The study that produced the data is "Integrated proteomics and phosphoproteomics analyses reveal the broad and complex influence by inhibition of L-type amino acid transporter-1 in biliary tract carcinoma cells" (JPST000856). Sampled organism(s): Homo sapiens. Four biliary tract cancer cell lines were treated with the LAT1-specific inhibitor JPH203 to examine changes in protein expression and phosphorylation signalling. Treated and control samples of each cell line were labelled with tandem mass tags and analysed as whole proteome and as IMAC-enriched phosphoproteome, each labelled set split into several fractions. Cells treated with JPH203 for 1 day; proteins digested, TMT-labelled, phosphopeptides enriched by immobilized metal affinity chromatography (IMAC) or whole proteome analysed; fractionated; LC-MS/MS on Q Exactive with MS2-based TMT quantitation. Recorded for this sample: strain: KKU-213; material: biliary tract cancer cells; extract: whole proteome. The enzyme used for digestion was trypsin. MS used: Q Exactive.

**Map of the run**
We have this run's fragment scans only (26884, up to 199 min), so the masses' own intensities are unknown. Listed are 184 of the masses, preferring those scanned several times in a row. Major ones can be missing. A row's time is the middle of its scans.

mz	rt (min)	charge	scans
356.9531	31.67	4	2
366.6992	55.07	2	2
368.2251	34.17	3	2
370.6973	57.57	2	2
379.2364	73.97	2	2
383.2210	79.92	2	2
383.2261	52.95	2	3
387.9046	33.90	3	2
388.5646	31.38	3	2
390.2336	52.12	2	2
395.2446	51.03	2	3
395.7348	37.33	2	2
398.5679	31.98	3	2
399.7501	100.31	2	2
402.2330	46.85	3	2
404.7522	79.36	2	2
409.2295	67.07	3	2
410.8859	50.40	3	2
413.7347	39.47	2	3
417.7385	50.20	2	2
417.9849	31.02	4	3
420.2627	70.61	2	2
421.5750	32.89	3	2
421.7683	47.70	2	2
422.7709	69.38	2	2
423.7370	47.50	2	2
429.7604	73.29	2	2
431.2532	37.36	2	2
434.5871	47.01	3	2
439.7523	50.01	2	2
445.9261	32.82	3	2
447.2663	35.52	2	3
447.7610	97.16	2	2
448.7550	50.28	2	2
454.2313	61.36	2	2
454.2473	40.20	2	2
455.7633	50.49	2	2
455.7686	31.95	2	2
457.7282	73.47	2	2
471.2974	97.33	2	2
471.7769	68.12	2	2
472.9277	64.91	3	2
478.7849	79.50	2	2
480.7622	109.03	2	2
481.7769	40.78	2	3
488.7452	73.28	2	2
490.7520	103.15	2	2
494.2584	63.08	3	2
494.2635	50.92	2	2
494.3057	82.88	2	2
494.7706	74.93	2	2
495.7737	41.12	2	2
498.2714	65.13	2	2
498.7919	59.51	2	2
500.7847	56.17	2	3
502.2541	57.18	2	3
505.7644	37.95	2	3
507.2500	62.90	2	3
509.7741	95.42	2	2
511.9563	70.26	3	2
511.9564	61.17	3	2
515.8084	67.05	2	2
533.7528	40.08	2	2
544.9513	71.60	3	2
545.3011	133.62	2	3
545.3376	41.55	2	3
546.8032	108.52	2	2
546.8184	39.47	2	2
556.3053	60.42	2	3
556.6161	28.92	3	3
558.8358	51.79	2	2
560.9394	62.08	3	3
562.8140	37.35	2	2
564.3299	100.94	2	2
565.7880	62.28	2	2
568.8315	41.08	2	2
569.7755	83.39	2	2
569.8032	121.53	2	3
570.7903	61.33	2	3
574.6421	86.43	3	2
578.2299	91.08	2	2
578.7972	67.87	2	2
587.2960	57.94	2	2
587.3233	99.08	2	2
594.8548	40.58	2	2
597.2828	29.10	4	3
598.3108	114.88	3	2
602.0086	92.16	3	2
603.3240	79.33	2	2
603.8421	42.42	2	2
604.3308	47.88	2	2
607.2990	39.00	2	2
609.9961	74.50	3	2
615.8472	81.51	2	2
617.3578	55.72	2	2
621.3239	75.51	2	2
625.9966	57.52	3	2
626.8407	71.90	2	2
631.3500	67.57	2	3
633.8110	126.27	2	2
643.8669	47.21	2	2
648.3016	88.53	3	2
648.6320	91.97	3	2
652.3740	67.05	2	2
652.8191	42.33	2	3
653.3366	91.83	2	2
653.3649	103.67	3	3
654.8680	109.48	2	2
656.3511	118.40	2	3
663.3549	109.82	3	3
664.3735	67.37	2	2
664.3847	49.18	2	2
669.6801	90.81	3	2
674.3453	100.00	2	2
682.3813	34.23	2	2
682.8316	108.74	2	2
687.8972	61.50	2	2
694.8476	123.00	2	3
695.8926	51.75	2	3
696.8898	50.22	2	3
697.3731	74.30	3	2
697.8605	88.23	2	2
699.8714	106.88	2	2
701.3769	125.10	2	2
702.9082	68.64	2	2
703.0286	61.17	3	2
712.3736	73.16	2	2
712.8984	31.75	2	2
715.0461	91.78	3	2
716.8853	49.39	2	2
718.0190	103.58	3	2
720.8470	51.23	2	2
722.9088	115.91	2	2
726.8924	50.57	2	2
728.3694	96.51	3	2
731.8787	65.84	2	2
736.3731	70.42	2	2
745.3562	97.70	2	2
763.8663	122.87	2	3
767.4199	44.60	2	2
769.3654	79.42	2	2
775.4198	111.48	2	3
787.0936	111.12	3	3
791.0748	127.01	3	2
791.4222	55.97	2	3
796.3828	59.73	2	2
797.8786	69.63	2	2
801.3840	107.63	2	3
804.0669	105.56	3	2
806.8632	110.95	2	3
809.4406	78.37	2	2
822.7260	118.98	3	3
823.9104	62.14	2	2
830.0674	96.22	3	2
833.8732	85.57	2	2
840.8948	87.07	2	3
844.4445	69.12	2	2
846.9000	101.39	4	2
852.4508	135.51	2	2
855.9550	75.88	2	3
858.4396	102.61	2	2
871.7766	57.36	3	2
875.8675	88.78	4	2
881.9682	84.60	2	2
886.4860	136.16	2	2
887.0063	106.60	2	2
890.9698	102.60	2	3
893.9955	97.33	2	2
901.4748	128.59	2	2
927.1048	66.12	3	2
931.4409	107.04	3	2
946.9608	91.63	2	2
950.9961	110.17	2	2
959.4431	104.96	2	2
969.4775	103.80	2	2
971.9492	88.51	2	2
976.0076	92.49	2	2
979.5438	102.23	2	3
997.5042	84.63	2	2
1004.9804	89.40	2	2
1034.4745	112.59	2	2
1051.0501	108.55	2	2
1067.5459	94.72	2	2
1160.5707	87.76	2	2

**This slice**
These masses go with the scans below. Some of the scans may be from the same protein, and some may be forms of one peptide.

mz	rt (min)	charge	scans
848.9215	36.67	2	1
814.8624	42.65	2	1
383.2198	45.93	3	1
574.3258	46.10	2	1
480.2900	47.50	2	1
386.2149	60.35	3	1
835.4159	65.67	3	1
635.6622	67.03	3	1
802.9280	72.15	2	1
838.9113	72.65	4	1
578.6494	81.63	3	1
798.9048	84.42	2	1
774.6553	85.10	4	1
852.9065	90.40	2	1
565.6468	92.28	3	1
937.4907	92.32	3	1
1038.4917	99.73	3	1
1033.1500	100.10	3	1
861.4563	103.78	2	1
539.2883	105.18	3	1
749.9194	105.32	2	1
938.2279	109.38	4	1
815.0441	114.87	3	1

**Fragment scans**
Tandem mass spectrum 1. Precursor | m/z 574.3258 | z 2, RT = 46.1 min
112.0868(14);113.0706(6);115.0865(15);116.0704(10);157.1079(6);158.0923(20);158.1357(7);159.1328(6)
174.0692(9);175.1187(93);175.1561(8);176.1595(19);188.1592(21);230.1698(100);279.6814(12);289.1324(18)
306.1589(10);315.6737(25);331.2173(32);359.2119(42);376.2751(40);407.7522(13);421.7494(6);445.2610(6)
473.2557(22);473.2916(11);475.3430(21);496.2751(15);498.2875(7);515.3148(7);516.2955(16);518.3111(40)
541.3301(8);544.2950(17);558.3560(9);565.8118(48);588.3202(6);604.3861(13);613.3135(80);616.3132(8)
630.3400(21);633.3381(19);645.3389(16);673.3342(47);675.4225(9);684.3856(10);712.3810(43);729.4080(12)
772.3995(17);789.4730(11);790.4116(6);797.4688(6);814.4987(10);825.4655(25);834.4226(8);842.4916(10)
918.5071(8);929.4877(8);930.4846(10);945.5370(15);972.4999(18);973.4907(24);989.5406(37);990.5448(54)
Putative peptide: (tmt)-ERDVIMR (0.99)
From: Eukaryotic initiation factor 4A-I (EIF4A1, P60842) (or a close relative)
Identified fragments: 112.09 is immonium R-NH3, 157.11 is y1-H2O, 158.09 is y1-NH3, 175.12 is y1, 230.17 is tag ion, 289.13 is y2-NH3, 306.16 is y2, 331.22 is a1, 359.21 is b1, 421.75 is b5^2, 498.29 is b2-NH3, 515.31 is b2, 518.31 is y4, 565.81 is precursor-NH3^2, 613.31 is b3-NH3, 616.31 is y5-NH3, 630.34 is b3, 633.34 is y5, 712.38 is b4-NH3, 729.41 is b4, 814.50 is a5, 825.47 is b5-NH3, 842.49 is b5

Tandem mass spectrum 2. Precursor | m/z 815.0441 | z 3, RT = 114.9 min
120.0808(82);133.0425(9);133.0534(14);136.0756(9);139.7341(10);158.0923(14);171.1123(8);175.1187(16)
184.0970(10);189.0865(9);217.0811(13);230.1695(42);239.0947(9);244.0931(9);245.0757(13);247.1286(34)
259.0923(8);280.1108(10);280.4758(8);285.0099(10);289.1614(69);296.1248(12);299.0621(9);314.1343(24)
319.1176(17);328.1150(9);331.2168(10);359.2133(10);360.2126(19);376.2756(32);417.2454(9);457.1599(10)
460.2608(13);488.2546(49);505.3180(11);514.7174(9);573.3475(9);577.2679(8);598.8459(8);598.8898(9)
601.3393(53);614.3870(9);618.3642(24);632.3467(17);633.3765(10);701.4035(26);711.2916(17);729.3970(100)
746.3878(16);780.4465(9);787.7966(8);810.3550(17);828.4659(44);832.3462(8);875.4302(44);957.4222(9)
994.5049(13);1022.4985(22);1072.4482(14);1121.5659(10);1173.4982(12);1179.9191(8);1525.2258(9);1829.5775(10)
Putative peptide: (tmt)-EELQVPTDETDFVC(cam)FDGGR (0.99)
From: Transport and Golgi organization protein 1 homolog (MIA3, Q5JRA6)
Identified fragments: 120.08 is immonium F, 133.04 is immonium C(cam), 158.09 is y1-NH3, 175.12 is y1, 189.09 is int(TD-CO), 217.08 is int(TD), 230.17 is tag ion, 245.08 is int(DE), 289.16 is y3, 296.12 is int(PTD-H2O), 314.13 is int(PTD), 331.22 is a1, 359.21 is b1, 460.26 is a2, 488.25 is b2, 573.35 is a3, 601.34 is b3, 701.40 is a4, 711.29 is y6, 729.40 is b4, 810.36 is y7, 828.47 is b5, 957.42 is y8, 1072.45 is y9, 1173.50 is y10

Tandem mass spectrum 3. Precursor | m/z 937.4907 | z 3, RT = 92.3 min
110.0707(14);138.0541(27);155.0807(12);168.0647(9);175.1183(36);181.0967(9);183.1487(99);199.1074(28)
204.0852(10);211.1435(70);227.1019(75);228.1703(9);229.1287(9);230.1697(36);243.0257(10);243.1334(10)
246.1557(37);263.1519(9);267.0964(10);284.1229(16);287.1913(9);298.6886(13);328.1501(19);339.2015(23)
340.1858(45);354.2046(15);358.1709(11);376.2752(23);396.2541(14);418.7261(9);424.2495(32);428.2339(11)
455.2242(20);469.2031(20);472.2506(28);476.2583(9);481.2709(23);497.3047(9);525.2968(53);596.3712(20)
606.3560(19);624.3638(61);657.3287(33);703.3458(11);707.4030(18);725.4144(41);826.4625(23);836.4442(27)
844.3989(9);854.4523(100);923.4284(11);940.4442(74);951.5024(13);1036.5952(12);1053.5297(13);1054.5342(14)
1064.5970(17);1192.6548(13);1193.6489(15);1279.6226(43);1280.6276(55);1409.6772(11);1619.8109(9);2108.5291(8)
Putative peptide: (tmt)-GHTVTEPIQPLEPELPGEGQPEAR (0.99)
From: DNA-directed RNA polymerase I subunit RPA34 (POLR1G, O15446)
Identified fragments: 110.07 is immonium H, 155.08 is int(PG), 175.12 is y1, 183.15 is int(PI-CO), 199.11 is int(EP-CO), 211.14 is int(PI), 227.10 is int(EP), 229.13 is y2-NH3, 230.17 is tag ion, 243.13 is int(LE), 246.16 is y2, 263.15 is b3^2, 284.12 is int(PGE), 287.19 is b1, 328.15 is int(TEP), 339.20 is int(PIQ), 340.19 is int(EPI), 354.20 is b5-H2O^2, 358.17 is y3-NH3, 396.25 is a2, 418.73 is b6-H2O^2, 424.25 is b2, 455.22 is y4-NH3, 469.20 is int(PGEGQ), 472.25 is y4, 476.26 is b7^2, 497.30 is a3, 525.30 is b3, 596.37 is a4, 606.36 is b4-H2O, 624.36 is b4, 657.33 is y6, 707.40 is b5-H2O, 725.41 is b5, 826.46 is a6, 836.44 is b6-H2O, 854.45 is b6, 923.43 is y9-NH3, 940.44 is y9, 951.50 is b7, 1036.60 is a8, 1053.53 is y10, 1054.53 is y10 13C, 1064.60 is b8, 1192.65 is b9, 1193.65 is b9 13C, 1279.62 is y12, 1280.63 is y12 13C

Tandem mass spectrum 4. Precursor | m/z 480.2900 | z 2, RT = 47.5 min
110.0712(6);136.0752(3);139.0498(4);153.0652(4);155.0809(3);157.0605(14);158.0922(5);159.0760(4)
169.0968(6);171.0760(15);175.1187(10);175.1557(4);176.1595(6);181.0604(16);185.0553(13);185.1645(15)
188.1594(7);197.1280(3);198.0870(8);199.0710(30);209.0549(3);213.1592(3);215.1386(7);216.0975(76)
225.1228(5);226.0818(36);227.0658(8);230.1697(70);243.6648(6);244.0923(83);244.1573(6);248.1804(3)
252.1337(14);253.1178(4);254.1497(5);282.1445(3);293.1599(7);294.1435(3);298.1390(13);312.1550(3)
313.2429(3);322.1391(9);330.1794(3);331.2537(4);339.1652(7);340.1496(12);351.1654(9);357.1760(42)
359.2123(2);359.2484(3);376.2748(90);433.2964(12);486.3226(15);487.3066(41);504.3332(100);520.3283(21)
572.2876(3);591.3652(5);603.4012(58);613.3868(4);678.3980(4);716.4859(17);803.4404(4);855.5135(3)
Putative peptide: not identified

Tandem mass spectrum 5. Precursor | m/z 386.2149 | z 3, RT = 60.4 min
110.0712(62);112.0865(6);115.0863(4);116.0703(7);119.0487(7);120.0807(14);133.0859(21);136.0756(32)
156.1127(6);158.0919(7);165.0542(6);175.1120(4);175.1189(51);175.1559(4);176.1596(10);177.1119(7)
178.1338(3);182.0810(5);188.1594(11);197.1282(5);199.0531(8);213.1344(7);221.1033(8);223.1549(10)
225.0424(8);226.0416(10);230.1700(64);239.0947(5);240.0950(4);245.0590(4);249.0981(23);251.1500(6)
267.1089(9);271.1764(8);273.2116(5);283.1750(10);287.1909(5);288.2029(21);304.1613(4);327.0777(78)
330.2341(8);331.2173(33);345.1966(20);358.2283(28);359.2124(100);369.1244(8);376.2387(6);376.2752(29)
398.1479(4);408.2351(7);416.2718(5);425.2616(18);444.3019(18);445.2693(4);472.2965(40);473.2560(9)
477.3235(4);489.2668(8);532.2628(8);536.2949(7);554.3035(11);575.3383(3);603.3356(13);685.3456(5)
Putative peptide: (tmt)-EIMEHIR (0.99)
From: Small ribosomal subunit protein mS25 (MRPS25, P82663)
Identified fragments: 110.07 is immonium H, 112.09 is immonium R-NH3, 158.09 is y1-NH3, 175.12 is y1, 213.13 is y3^2, 223.15 is int(HI-CO), 230.17 is tag ion, 249.10 is int(EH-H2O), 251.15 is int(HI), 267.11 is int(EH), 271.18 is y2-NH3, 288.20 is y2, 331.22 is a1, 359.21 is b1, 398.15 is int(MEH), 408.24 is y3-NH3, 425.26 is y3, 444.30 is a2, 472.30 is b2, 536.29 is y4-H2O, 554.30 is y4, 575.34 is a3, 603.34 is b3, 685.35 is y5

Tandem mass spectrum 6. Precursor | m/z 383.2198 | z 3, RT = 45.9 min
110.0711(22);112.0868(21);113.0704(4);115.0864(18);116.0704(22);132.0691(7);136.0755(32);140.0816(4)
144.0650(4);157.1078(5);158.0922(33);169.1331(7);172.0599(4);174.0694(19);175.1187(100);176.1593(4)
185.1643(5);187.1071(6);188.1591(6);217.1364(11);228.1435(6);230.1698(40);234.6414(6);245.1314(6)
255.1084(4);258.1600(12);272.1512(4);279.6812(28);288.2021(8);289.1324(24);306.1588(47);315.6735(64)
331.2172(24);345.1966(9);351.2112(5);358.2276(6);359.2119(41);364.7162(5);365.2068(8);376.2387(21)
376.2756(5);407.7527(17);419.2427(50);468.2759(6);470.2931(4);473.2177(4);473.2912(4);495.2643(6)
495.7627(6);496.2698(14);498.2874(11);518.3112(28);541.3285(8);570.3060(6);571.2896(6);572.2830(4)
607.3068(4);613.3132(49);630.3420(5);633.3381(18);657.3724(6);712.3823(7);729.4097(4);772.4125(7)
Same neutral mass as scan 1, in a different charge state and at about the same time. Shared peaks include scan 1's b1, b3, b4, y1, y2, y4 and y5.
Putative peptide: (tmt)-ERDVIMR (0.99)
From: Eukaryotic initiation factor 4A-I (EIF4A1, P60842) (or a close relative)
Identified fragments: 112.09 is immonium R-NH3, 157.11 is y1-H2O, 158.09 is y1-NH3, 175.12 is y1, 217.14 is int(IM-CO), 230.17 is tag ion, 245.13 is int(IM), 258.16 is b2^2, 289.13 is y2-NH3, 306.16 is y2, 315.67 is b3^2, 331.22 is a1, 359.21 is b1, 365.21 is b4^2, 419.24 is y3, 498.29 is b2-NH3, 518.31 is y4, 613.31 is b3-NH3, 630.34 is b3, 633.34 is y5, 712.38 is b4-NH3, 729.41 is b4, 772.41 is y6-NH3

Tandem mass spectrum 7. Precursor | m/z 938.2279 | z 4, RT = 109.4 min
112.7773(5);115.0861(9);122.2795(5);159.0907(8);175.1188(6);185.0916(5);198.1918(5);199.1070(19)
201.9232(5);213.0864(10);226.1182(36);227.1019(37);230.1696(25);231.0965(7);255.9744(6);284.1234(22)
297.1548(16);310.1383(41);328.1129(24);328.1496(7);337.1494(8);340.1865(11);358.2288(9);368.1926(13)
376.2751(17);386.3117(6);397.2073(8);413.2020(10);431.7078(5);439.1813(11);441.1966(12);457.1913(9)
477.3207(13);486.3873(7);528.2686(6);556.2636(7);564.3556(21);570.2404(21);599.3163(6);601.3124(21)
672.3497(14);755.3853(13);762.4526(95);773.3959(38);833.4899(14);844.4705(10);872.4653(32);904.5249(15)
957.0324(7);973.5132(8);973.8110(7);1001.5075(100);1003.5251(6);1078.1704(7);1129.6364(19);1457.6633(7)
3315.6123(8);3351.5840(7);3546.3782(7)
Putative peptide: (tmt)-QQDATVEPETEVVGPELPDDLEPQAAPTSTK(tmt) (0.90)
From: DNA-directed RNA polymerase I subunit RPA34 (POLR1G, O15446)
Identified fragments: 185.09 is int(PD-CO), 199.11 is int(PT), 213.09 is int(PD), 226.12 is int(PQ), 227.10 is int(EP), 230.17 is tag ion, 231.10 is int(ET), 284.12 is int(GPE), 297.15 is int(PQA), 310.14 is int(PET-H2O), 328.11 is int(PDD), 328.15 is int(PET), 340.19 is int(PEL), 358.23 is b1, 368.19 is int(PQAA), 376.28 is y1, 397.21 is int(GPEL), 441.20 is int(LPDD), 457.19 is int(EPET), 477.32 is y2, 556.26 is int(PETEV), 564.36 is y3, 570.24 is int(PDDLE), 601.31 is b3, 672.35 is b4, 755.39 is b5-H2O, 762.45 is y5, 773.40 is b5, 833.49 is y6, 844.47 is a6, 872.47 is b6, 904.52 is y7, 973.51 is a7, 1001.51 is b7, 1129.64 is y9

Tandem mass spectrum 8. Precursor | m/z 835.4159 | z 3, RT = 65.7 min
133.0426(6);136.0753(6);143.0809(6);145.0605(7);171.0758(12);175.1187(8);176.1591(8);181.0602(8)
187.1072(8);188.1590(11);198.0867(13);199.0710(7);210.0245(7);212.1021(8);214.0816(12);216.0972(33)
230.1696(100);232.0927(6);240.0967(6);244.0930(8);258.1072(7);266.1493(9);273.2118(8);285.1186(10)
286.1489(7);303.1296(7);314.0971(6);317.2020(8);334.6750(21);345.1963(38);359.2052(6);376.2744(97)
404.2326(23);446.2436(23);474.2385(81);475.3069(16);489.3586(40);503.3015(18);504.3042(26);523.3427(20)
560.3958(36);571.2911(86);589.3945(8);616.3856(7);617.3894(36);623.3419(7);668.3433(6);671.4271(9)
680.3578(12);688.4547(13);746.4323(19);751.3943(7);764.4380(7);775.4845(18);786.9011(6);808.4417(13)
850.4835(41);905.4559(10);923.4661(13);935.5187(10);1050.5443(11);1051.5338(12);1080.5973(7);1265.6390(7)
Putative peptide: (tmt)-DEPPPASQSTSQDC(cam)SQALK(tmt) (0.99)
From: Transport and Golgi organization protein 1 homolog (MIA3, Q5JRA6)
Identified fragments: 133.04 is immonium C(cam), 198.09 is int(SQ-H2O), 216.10 is int(SQ), 230.17 is tag ion, 244.09 is int(QD), 266.15 is int(PPA), 285.12 is int(SQS-H2O), 303.13 is int(SQS), 317.20 is a1, 345.20 is b1, 376.27 is y1, 446.24 is a2, 474.24 is b2, 489.36 is y2, 560.40 is y3, 571.29 is b3, 668.34 is b4, 671.43 is y4-NH3, 688.45 is y4, 775.48 is y5, 905.46 is b7-H2O, 923.47 is b7, 935.52 is y6, 1050.54 is y7, 1265.64 is y9

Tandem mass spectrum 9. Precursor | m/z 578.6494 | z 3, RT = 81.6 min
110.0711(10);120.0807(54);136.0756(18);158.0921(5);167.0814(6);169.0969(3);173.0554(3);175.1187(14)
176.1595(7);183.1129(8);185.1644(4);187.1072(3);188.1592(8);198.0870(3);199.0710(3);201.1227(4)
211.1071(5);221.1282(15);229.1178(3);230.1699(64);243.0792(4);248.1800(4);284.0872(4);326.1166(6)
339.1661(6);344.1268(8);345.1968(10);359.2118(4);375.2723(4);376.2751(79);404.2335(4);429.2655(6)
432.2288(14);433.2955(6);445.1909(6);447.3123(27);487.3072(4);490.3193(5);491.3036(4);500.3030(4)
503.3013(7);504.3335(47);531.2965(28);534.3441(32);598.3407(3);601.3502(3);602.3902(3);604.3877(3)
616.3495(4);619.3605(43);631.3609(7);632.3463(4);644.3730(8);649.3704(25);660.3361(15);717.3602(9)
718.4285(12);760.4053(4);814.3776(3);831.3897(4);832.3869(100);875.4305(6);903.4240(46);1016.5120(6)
Putative peptide: (tmt)-DSVEGDALVN(deam)GAK(tmt) (0.90)
From: Transport and Golgi organization protein 1 homolog (MIA3, Q5JRA6)
Identified fragments: 169.10 is int(SV-H2O), 173.06 is int(GD), 187.11 is int(SV), 201.12 is int(VE-CO), 211.11 is int(VE-H2O), 229.12 is int(VE), 230.17 is tag ion, 345.20 is b1, 376.28 is y1, 404.23 is a2, 432.23 is b2, 447.31 is y2, 487.31 is y3-NH3, 503.30 is a3, 504.33 is y3, 531.30 is b3, 601.35 is y4-H2O, 619.36 is y4, 632.35 is a4, 660.34 is b4, 717.36 is b5, 718.43 is y5, 814.38 is b6-H2O, 832.39 is b6, 875.43 is a7, 903.42 is b7, 1016.51 is b8

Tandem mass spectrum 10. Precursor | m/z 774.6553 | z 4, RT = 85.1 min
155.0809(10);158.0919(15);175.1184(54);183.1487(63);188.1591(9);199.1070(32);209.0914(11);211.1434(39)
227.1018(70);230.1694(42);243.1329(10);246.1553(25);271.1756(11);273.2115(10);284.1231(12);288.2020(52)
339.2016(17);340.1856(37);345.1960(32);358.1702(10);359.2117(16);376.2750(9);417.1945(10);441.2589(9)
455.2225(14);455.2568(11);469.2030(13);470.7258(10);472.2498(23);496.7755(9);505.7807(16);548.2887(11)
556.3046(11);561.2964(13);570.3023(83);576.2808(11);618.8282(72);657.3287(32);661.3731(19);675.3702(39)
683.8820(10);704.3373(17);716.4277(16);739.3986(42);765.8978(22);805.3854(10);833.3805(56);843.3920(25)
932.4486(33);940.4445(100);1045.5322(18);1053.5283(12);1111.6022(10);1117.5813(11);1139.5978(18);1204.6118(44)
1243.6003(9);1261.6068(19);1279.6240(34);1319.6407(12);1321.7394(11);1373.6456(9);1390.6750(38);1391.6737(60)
Compared with scan 3, this peptide measures about 285.14 Da heavier. Shared peaks include scan 3's y1, y2, y4, y6, y9, y10 and y12. Shifted by that mass, divided by the ion's charge: that scan's b6 to 1139.60 (b8 here), b7^2 to 618.83 (b9^2 here).
Putative peptide: (tmt)-ERGHTVTEPIQPLEPELPGEGQPEAR (0.99)
From: DNA-directed RNA polymerase I subunit RPA34 (POLR1G, O15446)
Identified fragments: 155.08 is int(PG), 158.09 is y1-NH3, 175.12 is y1, 183.15 is int(PI-CO), 199.11 is int(EP-CO), 209.09 is int(EP-H2O), 211.14 is int(PI), 227.10 is int(EP), 230.17 is tag ion, 243.13 is int(LE), 246.16 is y2, 284.12 is int(PGE), 339.20 is int(PIQ), 340.19 is int(EPI), 358.17 is y3-NH3, 359.21 is b1, 455.22 is y4-NH3, 455.26 is b6^2, 469.20 is int(PGEGQ), 470.73 is y9^2, 472.25 is y4, 496.78 is b7-H2O^2, 505.78 is b7^2, 561.30 is b8-H2O^2, 570.30 is b8^2, 618.83 is b9^2, 657.33 is y6, 675.37 is b10^2, 739.40 is b11^2, 843.39 is y8, 940.44 is y9, 1053.53 is y10, 1111.60 is a8, 1139.60 is b8, 1261.61 is y12-H2O, 1279.62 is y12

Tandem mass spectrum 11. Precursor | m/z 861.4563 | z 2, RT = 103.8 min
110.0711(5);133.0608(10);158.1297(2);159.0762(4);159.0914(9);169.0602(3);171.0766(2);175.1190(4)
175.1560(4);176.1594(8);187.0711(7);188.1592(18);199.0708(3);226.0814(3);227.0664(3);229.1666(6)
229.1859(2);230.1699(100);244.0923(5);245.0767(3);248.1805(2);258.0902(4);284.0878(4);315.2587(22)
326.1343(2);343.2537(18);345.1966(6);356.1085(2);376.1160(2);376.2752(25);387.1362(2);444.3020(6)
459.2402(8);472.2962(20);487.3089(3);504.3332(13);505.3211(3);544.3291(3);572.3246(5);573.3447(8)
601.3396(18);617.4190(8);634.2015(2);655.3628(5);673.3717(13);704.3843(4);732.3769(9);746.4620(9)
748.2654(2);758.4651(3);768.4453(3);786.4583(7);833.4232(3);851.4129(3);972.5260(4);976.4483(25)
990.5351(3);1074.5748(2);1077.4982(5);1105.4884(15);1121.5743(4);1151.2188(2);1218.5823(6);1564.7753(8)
Putative peptide: (tmt)-IEEMEDELQK(tmt) (0.99)
From: Transport and Golgi organization protein 1 homolog (MIA3, Q5JRA6)
Identified fragments: 227.07 is int(ED-H2O), 230.17 is tag ion, 245.08 is int(ED), 315.26 is a1, 343.25 is b1, 376.12 is int(MED), 376.28 is y1, 444.30 is a2, 472.30 is b2, 487.31 is y2-NH3, 504.33 is y2, 573.34 is a3, 601.34 is b3, 617.42 is y3, 704.38 is a4, 732.38 is b4, 746.46 is y4, 972.53 is y6-H2O, 976.45 is b6, 990.54 is y6, 1077.50 is a7, 1105.49 is b7, 1121.57 is y7, 1218.58 is b8

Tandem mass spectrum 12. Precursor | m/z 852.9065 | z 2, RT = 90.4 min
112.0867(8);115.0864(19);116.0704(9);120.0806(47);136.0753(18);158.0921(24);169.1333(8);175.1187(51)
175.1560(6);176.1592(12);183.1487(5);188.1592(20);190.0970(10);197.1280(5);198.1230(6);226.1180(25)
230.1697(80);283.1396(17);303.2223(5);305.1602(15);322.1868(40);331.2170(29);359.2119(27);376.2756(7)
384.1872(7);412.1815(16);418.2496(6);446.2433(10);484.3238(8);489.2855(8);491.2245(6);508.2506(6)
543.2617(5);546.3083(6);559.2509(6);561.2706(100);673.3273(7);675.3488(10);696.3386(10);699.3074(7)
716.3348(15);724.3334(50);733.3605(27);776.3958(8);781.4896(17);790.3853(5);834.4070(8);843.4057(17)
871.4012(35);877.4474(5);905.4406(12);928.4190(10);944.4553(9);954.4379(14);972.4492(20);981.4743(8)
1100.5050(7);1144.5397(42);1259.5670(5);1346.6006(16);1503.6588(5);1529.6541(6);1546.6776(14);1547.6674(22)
Putative peptide: (tmt)-ESDYFTPQGEFR (0.99)
From: Dolichyl-diphosphooligosaccharide--protein glycosyltransferase subunit STT3B (STT3B, Q8TCJ2)
Identified fragments: 112.09 is immonium R-NH3, 120.08 is immonium F, 136.08 is immonium Y, 158.09 is y1-NH3, 175.12 is y1, 198.12 is int(PQ-CO), 226.12 is int(PQ), 230.17 is tag ion, 283.14 is int(PQG), 305.16 is y2-NH3, 322.19 is y2, 331.22 is a1, 359.21 is b1, 384.19 is int(TPQG), 412.18 is int(PQGE), 418.25 is a2, 446.24 is b2, 491.22 is y4-NH3, 508.25 is y4, 543.26 is b3-H2O, 559.25 is int(PQGEF), 561.27 is b3, 696.34 is a4, 716.33 is y6-NH3, 724.33 is b4, 733.36 is y6, 834.41 is y7, 843.41 is a5, 871.40 is b5, 944.46 is a6, 954.44 is b6-H2O, 972.45 is b6, 981.47 is y8, 1144.54 is y9, 1259.57 is y10, 1346.60 is y11
Probable co-eluting peptide: (tmt)-SGTAETEPVEQDSSQPSLPLVR, charge 3, m/z 852.78; its peaks: 484.32 is y4, 546.31 is b4, 675.35 is b5, 776.40 is b6, 781.49 is y7, 905.44 is b7

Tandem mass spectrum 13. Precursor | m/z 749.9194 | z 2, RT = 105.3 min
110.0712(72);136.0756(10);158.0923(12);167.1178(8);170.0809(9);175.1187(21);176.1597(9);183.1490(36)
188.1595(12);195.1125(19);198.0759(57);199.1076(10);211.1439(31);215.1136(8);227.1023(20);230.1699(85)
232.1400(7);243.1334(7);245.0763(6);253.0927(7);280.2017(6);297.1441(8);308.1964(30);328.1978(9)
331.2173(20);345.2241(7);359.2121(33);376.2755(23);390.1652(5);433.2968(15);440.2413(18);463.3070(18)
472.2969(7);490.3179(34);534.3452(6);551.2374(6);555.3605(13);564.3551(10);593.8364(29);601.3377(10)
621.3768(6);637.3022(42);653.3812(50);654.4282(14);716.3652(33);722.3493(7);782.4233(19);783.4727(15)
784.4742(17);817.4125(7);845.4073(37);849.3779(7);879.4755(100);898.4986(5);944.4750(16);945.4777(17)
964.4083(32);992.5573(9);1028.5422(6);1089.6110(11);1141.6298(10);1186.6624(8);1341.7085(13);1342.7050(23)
Putative peptide: (tmt)-ELEDEVPILGR (0.99)
From: Transport and Golgi organization protein 1 homolog (MIA3, Q5JRA6)
Identified fragments: 158.09 is y1-NH3, 175.12 is y1, 215.11 is y2-NH3, 230.17 is tag ion, 232.14 is y2, 328.20 is y3-NH3, 331.22 is a1, 345.22 is y3, 359.21 is b1, 472.30 is b2, 555.36 is y5, 601.34 is b3, 654.43 is y6, 716.37 is b4, 783.47 is y7, 817.41 is a5, 845.41 is b5, 898.50 is y8, 944.48 is b6, 945.48 is b6 13C

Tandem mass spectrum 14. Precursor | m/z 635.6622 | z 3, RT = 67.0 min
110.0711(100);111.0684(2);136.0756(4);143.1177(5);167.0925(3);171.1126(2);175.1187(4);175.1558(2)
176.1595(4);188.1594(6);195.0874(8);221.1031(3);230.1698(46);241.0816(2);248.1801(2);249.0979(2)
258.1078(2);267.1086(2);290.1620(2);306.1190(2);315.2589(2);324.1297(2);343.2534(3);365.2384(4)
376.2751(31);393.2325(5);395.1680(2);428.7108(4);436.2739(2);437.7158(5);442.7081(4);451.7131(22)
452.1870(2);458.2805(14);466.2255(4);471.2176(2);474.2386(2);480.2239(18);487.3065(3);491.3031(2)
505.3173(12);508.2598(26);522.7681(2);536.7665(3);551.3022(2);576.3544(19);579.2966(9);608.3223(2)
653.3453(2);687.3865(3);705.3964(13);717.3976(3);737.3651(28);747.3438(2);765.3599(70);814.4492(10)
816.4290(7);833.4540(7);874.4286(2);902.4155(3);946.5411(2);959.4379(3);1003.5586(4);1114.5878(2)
Putative peptide: (tmt)-YDAGEHGLQEAEK(tmt) (0.99)
From: Ubiquitin carboxyl-terminal hydrolase 7 (USP7, Q93009)
Identified fragments: 110.07 is immonium H, 136.08 is immonium Y, 143.12 is int(GL-CO), 167.09 is int(HG-CO), 171.11 is int(GL), 195.09 is int(HG), 230.17 is tag ion, 249.10 is int(EH-H2O), 258.11 is int(QE), 267.11 is int(EH), 306.12 is int(GEH-H2O), 324.13 is int(GEH), 365.24 is a1, 376.28 is y1, 393.23 is b1, 395.17 is int(AGEH), 442.71 is b6-H2O^2, 451.71 is b6^2, 471.22 is b7-H2O^2, 480.22 is b7^2, 487.31 is y2-H2O, 505.32 is y2, 508.26 is b2, 536.77 is b8^2, 551.30 is a3, 576.35 is y3, 579.30 is b3, 687.39 is y4-H2O, 705.40 is y4, 737.37 is a5, 747.34 is b5-H2O, 765.36 is b5, 816.43 is y5-NH3, 833.45 is y5, 874.43 is a6, 902.42 is b6, 946.54 is y6, 959.44 is b7, 1003.56 is y7

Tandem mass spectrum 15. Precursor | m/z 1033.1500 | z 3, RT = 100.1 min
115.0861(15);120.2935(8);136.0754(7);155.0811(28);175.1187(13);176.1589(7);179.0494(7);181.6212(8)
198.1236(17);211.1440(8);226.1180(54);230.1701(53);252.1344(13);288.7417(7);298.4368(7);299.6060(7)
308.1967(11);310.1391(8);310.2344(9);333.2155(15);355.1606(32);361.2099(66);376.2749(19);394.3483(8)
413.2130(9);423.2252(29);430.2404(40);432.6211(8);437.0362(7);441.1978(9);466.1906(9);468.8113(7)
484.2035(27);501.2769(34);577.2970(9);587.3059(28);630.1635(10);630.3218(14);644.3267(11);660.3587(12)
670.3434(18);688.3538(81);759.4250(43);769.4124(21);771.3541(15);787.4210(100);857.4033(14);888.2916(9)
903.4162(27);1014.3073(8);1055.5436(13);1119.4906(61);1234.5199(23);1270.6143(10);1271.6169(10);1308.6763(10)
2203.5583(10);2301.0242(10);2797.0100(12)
Putative peptide: (tmt)-MPETVPQEEMPGPPLN(deam)SESGEEAPTGR via the M+1 peak (0.90)
From: DNA-directed RNA polymerase I subunit RPA34 (POLR1G, O15446)
Identified fragments: 155.08 is int(PG), 175.12 is y1, 198.12 is int(PQ-CO), 211.14 is int(PL), 226.12 is int(PQ), 230.17 is tag ion, 252.13 is int(PGP), 308.20 is int(PPL), 333.22 is a1, 355.16 is int(PQE), 361.21 is b1, 413.21 is y4-NH3, 423.23 is int(PPLN(deam)), 430.24 is y4, 484.20 is int(PQEE), 501.28 is y5, 577.30 is int(PGPPLN(deam)), 587.31 is b3, 630.32 is y6, 660.36 is a4, 670.34 is b4-H2O, 688.35 is b4, 759.43 is a5, 769.41 is b5-H2O, 771.35 is y15^2, 787.42 is b5, 903.42 is y9, 1119.49 is y11, 1234.52 is y12, 1270.61 is b9, 1271.62 is b9 13C

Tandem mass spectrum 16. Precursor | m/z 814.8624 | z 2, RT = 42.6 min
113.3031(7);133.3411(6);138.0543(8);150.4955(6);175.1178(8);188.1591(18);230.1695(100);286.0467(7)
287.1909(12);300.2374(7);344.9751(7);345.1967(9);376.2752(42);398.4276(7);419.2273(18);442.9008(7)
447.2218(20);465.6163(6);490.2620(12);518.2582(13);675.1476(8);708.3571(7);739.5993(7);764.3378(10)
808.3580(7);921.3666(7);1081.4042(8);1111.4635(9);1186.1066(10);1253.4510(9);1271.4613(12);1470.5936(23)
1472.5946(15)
Putative peptide: (tmt)-GC(cam)AGGC(cam)EC(cam)GDK(tmt) (0.75); something else (0.25)
From: Protein Mis18-alpha (MIS18A, Q9NYP9), if the peptide is right
Identified fragments: 230.17 is tag ion, 287.19 is b1, 376.28 is y1, 419.23 is a2, 447.22 is b2, 490.26 is a3, 518.26 is b3, 708.36 is y4, 921.37 is b7, 1081.40 is b8, 1111.46 is y8, 1253.45 is b10

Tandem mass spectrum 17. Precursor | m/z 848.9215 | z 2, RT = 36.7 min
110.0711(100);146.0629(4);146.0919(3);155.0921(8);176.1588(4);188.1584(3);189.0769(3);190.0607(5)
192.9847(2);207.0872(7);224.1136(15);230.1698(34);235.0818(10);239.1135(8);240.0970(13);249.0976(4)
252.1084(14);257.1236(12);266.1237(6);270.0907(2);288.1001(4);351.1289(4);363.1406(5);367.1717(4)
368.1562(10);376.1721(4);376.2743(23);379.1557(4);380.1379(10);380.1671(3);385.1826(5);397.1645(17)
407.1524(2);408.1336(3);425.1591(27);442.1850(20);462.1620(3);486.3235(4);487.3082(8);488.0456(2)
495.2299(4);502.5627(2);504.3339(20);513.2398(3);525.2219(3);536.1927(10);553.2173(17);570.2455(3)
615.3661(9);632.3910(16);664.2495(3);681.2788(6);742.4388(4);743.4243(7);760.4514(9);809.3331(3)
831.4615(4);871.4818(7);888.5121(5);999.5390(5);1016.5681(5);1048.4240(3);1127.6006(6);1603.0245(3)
Putative peptide: (ac)-MNHQQQQQQQK(tmt) (0.99)
From: Ubiquitin carboxyl-terminal hydrolase 7 (USP7, Q93009)
Identified fragments: 110.07 is immonium H, 146.06 is a1, 224.11 is int(NH-CO), 230.17 is tag ion, 252.11 is int(NH), 257.12 is int(QQ), 266.12 is int(HQ), 270.09 is b2-H2O, 288.10 is b2, 376.27 is y1, 380.17 is int(NHQ), 385.18 is int(QQQ), 397.16 is a3, 407.15 is b3-H2O, 408.13 is b3-NH3, 425.16 is b3, 486.32 is y2-H2O, 487.31 is y2-NH3, 504.33 is y2, 513.24 is int(QQQQ), 525.22 is a4, 536.19 is b4-NH3, 553.22 is b4, 615.37 is y3-NH3, 632.39 is y3, 664.25 is b5-NH3, 681.28 is b5, 742.44 is y4-H2O, 743.42 is y4-NH3, 760.45 is y4, 809.33 is b6, 871.48 is y5-NH3, 888.51 is y5, 999.54 is y6-NH3, 1016.57 is y6, 1048.42 is b8-NH3, 1127.60 is y7-NH3

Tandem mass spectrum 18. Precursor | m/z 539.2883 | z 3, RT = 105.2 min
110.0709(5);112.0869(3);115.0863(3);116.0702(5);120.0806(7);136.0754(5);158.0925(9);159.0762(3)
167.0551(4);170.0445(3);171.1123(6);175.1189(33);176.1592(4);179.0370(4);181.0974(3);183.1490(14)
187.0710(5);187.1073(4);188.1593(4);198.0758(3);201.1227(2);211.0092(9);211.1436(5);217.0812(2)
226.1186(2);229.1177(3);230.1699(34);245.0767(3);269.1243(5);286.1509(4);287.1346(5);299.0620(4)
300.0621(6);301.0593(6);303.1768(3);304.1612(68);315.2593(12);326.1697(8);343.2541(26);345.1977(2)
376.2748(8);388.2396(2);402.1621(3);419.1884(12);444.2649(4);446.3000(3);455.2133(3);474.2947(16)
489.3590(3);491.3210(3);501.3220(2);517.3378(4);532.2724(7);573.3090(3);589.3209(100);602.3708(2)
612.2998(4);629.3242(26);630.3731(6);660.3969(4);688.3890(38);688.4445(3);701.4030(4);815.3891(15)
Putative peptide: (tmt)-IMN(deam)VIGEPIDER (0.99)
From: ATP synthase F(1) complex subunit beta, mitochondrial (ATP5F1B, P06576)
Identified fragments: 112.09 is immonium R-NH3, 158.09 is y1-NH3, 159.08 is int(GE-CO), 171.11 is int(IG), 175.12 is y1, 183.15 is int(PI-CO), 187.07 is int(GE), 201.12 is int(ID-CO), 211.14 is int(PI), 217.08 is int(DE-CO), 229.12 is int(ID), 230.17 is tag ion, 245.08 is int(DE), 286.15 is y2-H2O, 287.13 is y2-NH3, 304.16 is y2, 315.26 is a1, 326.17 is int(PID), 343.25 is b1, 402.16 is y3-NH3, 419.19 is y3, 446.30 is a2, 455.21 is int(EPID), 474.29 is b2, 532.27 is y4, 589.32 is b3, 612.30 is y5-NH3, 629.32 is y5, 660.40 is a4, 688.39 is b4, 815.39 is y7

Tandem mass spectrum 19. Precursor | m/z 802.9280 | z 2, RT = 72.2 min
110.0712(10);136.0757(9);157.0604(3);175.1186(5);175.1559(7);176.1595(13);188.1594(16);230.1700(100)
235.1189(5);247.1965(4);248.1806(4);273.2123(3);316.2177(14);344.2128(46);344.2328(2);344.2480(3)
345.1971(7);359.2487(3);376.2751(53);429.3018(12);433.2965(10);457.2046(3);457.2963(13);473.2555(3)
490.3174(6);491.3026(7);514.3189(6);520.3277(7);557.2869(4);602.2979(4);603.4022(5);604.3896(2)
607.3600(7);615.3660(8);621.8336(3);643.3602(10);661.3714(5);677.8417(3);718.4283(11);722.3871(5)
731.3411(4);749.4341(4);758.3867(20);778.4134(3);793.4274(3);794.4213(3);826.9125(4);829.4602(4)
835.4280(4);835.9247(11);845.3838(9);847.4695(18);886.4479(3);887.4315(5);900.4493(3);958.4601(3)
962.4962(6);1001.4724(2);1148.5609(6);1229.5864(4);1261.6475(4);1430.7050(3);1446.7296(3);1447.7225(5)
Putative peptide: (tmt)-NIGEN(deam)EGGIDK(tmt) (0.99)
From: 1,4-alpha-glucan-branching enzyme (GBE1, Q04446)
Identified fragments: 230.17 is tag ion, 316.22 is a1, 344.21 is b1, 359.25 is y1-NH3, 376.28 is y1, 429.30 is a2, 457.30 is b2, 491.30 is y2, 514.32 is b3, 604.39 is y3, 615.37 is a4, 643.36 is b4, 718.43 is y5, 758.39 is b5, 794.42 is precursor-NH3^2, 829.46 is y6-H2O, 847.47 is y6, 887.43 is b6, 962.50 is y7, 1001.47 is b8, 1148.56 is y9, 1229.59 is b10, 1261.65 is y10

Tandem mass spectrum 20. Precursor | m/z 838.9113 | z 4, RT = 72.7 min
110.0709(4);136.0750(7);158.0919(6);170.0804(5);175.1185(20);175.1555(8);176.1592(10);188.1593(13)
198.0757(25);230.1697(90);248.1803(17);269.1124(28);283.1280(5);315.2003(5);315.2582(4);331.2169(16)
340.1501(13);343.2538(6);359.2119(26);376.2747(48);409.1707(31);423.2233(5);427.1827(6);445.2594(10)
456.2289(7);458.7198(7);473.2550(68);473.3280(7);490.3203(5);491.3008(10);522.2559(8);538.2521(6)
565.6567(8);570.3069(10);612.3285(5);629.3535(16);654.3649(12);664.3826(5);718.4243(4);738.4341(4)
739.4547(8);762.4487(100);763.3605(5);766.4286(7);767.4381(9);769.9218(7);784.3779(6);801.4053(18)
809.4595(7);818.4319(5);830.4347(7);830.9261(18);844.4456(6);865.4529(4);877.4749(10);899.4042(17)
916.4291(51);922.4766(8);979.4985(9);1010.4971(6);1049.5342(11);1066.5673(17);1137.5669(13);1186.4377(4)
Putative peptide: (tmt)-ENPPVEDSSDEDDK(tmt)RN(deam)QGNLYDK(tmt) (0.65); (tmt)-ENPPVEDSSDEDDK(tmt)RNQGN(deam)LYDK(tmt) (0.20); something else (0.15)
Too few site-determining ions to place the modification firmly.
From: Dolichyl-diphosphooligosaccharide--protein glycosyltransferase subunit STT3B (STT3B, Q8TCJ2)
Identified fragments for the first candidate: 136.08 is immonium Y, 230.17 is tag ion, 331.22 is a1, 359.21 is b1, 376.27 is y1, 423.22 is int(PPVE), 445.26 is a2, 456.23 is b2-NH3, 473.26 is b2, 491.30 is y2, 538.25 is int(PPVED), 565.66 is y10^3, 570.31 is b3, 654.36 is y3, 738.43 is a5, 766.43 is b5, 1010.50 is b7, 1049.53 is y7-NH3, 1066.57 is y7

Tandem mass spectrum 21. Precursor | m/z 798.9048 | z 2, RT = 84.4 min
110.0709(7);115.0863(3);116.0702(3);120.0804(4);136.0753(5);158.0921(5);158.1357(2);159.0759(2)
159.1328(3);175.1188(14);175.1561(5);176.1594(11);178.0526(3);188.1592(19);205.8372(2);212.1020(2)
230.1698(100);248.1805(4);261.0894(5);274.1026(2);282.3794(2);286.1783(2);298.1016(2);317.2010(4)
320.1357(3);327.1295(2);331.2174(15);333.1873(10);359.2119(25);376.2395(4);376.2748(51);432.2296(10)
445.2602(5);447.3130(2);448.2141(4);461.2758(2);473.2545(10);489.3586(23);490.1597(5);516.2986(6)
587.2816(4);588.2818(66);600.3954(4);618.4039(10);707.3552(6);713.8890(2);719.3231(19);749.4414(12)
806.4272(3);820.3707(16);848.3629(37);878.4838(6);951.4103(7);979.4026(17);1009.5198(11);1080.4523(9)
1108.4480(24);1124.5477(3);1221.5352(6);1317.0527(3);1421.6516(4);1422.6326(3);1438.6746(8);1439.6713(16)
Putative peptide: (tmt)-ENDMEMEIK(tmt) (0.99)
From: ESF1 homolog (ESF1, Q9H501)
Identified fragments: 230.17 is tag ion, 261.09 is int(ME), 331.22 is a1, 359.21 is b1, 376.27 is y1, 445.26 is a2, 473.25 is b2, 489.36 is y2, 490.16 is int(NDME), 588.28 is b3, 600.40 is y3-H2O, 618.40 is y3, 719.32 is b4, 749.44 is y4, 820.37 is a5, 848.36 is b5, 878.48 is y5, 951.41 is a6, 979.40 is b6, 1009.52 is y6, 1080.45 is a7, 1108.45 is b7, 1124.55 is y7, 1221.54 is b8

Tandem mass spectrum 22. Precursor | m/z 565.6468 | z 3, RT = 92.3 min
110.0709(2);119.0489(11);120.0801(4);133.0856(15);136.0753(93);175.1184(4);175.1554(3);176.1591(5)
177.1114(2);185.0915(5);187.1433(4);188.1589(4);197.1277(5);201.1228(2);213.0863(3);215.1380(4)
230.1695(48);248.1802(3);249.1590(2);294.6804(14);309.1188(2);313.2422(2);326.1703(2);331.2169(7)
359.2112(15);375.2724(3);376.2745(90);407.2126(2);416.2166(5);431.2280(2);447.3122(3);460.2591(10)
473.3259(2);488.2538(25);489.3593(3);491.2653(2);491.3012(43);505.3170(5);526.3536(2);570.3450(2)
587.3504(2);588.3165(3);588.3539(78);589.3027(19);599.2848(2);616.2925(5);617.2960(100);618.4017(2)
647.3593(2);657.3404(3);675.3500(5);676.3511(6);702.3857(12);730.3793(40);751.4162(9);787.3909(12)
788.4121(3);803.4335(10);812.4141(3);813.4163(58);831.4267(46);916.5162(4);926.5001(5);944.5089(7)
Putative peptide: (tmt)-EEEITLYPDK(tmt) (0.99)
From: Ubiquitin carboxyl-terminal hydrolase 7 (USP7, Q93009)
Identified fragments: 136.08 is immonium Y, 185.09 is int(PD-CO), 187.14 is int(IT-CO), 197.13 is int(IT-H2O), 213.09 is int(PD), 215.14 is int(IT), 230.17 is tag ion, 294.68 is y3^2, 331.22 is a1, 359.21 is b1, 376.27 is y1, 460.26 is a2, 488.25 is b2, 491.30 is y2, 570.35 is y3-H2O, 588.35 is y3, 589.30 is a3, 599.28 is b3-H2O, 617.30 is b3, 702.39 is a4, 730.38 is b4, 751.42 is y4, 803.43 is a5, 813.42 is b5-H2O, 831.43 is b5, 916.52 is a6, 926.50 is b6-H2O, 944.51 is b6

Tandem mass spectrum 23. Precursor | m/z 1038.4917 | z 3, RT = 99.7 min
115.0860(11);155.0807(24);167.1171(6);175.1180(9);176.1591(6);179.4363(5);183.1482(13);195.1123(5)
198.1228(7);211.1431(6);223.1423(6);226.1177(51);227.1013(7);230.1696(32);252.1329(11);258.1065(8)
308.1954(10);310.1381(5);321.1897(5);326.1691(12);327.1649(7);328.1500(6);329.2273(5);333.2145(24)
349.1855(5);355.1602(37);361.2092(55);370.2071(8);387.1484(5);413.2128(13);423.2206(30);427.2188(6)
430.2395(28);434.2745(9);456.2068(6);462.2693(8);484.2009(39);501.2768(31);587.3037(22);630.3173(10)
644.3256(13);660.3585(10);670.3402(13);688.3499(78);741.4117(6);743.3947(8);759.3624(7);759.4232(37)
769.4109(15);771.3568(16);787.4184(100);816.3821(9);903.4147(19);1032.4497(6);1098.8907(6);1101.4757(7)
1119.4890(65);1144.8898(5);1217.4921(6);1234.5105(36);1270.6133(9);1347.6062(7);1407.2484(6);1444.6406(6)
Putative peptide: (tmt)-MPETVPQEEM(ox)PGPPLN(deam)SESGEEAPTGR via the M+1 peak (0.90)
From: DNA-directed RNA polymerase I subunit RPA34 (POLR1G, O15446)
Identified fragments: 155.08 is int(PG), 167.12 is int(PP-CO), 175.12 is y1, 183.15 is int(PL-CO), 195.11 is int(PP), 198.12 is int(PQ-CO), 211.14 is int(PL), 226.12 is int(PQ), 227.10 is int(PE), 230.17 is tag ion, 252.13 is int(PGP), 258.11 is int(QE), 308.20 is int(PPL), 310.14 is int(PET-H2O), 326.17 is int(PLN(deam)), 327.16 is int(APTG), 328.15 is int(PET), 333.21 is a1, 349.19 is int(PGPP), 355.16 is int(PQE), 361.21 is b1, 387.15 is int(QEE), 413.21 is y4-NH3, 423.22 is int(PPLN(deam)), 427.22 is int(PETV), 430.24 is y4, 462.27 is int(PGPPL), 484.20 is int(PQEE), 501.28 is y5, 587.30 is b3, 630.32 is y6, 660.36 is a4, 670.34 is b4-H2O, 688.35 is b4, 759.36 is y7, 759.42 is a5, 769.41 is b5-H2O, 771.36 is y15^2, 787.42 is b5, 816.38 is y8, 903.41 is y9, 1032.45 is y10, 1101.48 is y11-H2O, 1119.49 is y11, 1217.49 is y12-NH3, 1234.51 is y12, 1270.61 is b9, 1347.61 is y13, 1444.64 is y14

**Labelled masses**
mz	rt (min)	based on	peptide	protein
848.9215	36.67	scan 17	(ac)-MNHQQQQQQQK(tmt)	USP7
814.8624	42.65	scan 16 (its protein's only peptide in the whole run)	(tmt)-GC(cam)AGGC(cam)EC(cam)GDK(tmt) (uncertain)	MIS18A, if the peptide is right (rests on one peptide)
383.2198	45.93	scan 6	(tmt)-ERDVIMR	EIF4A1 (or a close relative)
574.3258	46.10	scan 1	(tmt)-ERDVIMR	EIF4A1 (or a close relative)
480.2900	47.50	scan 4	unknown	-
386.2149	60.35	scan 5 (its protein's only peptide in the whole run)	(tmt)-EIMEHIR	MRPS25 (rests on one peptide)
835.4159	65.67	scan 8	(tmt)-DEPPPASQSTSQDC(cam)SQALK(tmt)	MIA3
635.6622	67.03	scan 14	(tmt)-YDAGEHGLQEAEK(tmt)	USP7
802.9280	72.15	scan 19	(tmt)-NIGEN(deam)EGGIDK(tmt)	GBE1
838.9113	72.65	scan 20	(tmt)-ENPPVEDSSDEDDK(tmt)RN(deam)QGNLYDK(tmt) (site uncertain)	STT3B
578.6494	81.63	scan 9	(tmt)-DSVEGDALVN(deam)GAK(tmt)	MIA3
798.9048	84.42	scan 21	(tmt)-ENDMEMEIK(tmt)	ESF1
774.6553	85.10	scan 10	(tmt)-ERGHTVTEPIQPLEPELPGEGQPEAR	POLR1G
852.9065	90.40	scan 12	(tmt)-ESDYFTPQGEFR	STT3B
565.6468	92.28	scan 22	(tmt)-EEEITLYPDK(tmt)	USP7
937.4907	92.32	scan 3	(tmt)-GHTVTEPIQPLEPELPGEGQPEAR	POLR1G
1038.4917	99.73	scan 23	(tmt)-MPETVPQEEM(ox)PGPPLN(deam)SESGEEAPTGR via the M+1 peak	POLR1G
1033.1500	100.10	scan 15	(tmt)-MPETVPQEEMPGPPLN(deam)SESGEEAPTGR via the M+1 peak	POLR1G
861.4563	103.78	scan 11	(tmt)-IEEMEDELQK(tmt)	MIA3
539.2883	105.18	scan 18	(tmt)-IMN(deam)VIGEPIDER	ATP5F1B
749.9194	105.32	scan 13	(tmt)-ELEDEVPILGR	MIA3
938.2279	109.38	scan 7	(tmt)-QQDATVEPETEVVGPELPDDLEPQAAPTSTK(tmt)	POLR1G
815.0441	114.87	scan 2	(tmt)-EELQVPTDETDFVC(cam)FDGGR	MIA3

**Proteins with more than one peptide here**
- Scans 2, 8, 9, 11 and 13: 5 peptides of Transport and Golgi organization protein 1 homolog (MIA3, Q5JRA6). These scans cover residues 111-129, 593-605, 643-653, 1573-1582 and 1886-1904 of its 1907 residues.
- Scans 3, 7, 10, 15 and 23: 4 peptides of DNA-directed RNA polymerase I subunit RPA34 (POLR1G, O15446). These scans cover residues 392-422, 429-454 and 472-498 of its 510 residues.
- Scans 12 and 20: 2 peptides of Dolichyl-diphosphooligosaccharide--protein glycosyltransferase subunit STT3B (STT3B, Q8TCJ2). These scans cover residues 491-513 and 692-703 of its 826 residues.
- Scans 14, 17 and 22: 3 peptides of Ubiquitin carboxyl-terminal hydrolase 7 (USP7, Q93009). These scans cover residues 1-11, 379-391 and 905-914 of its 1102 residues.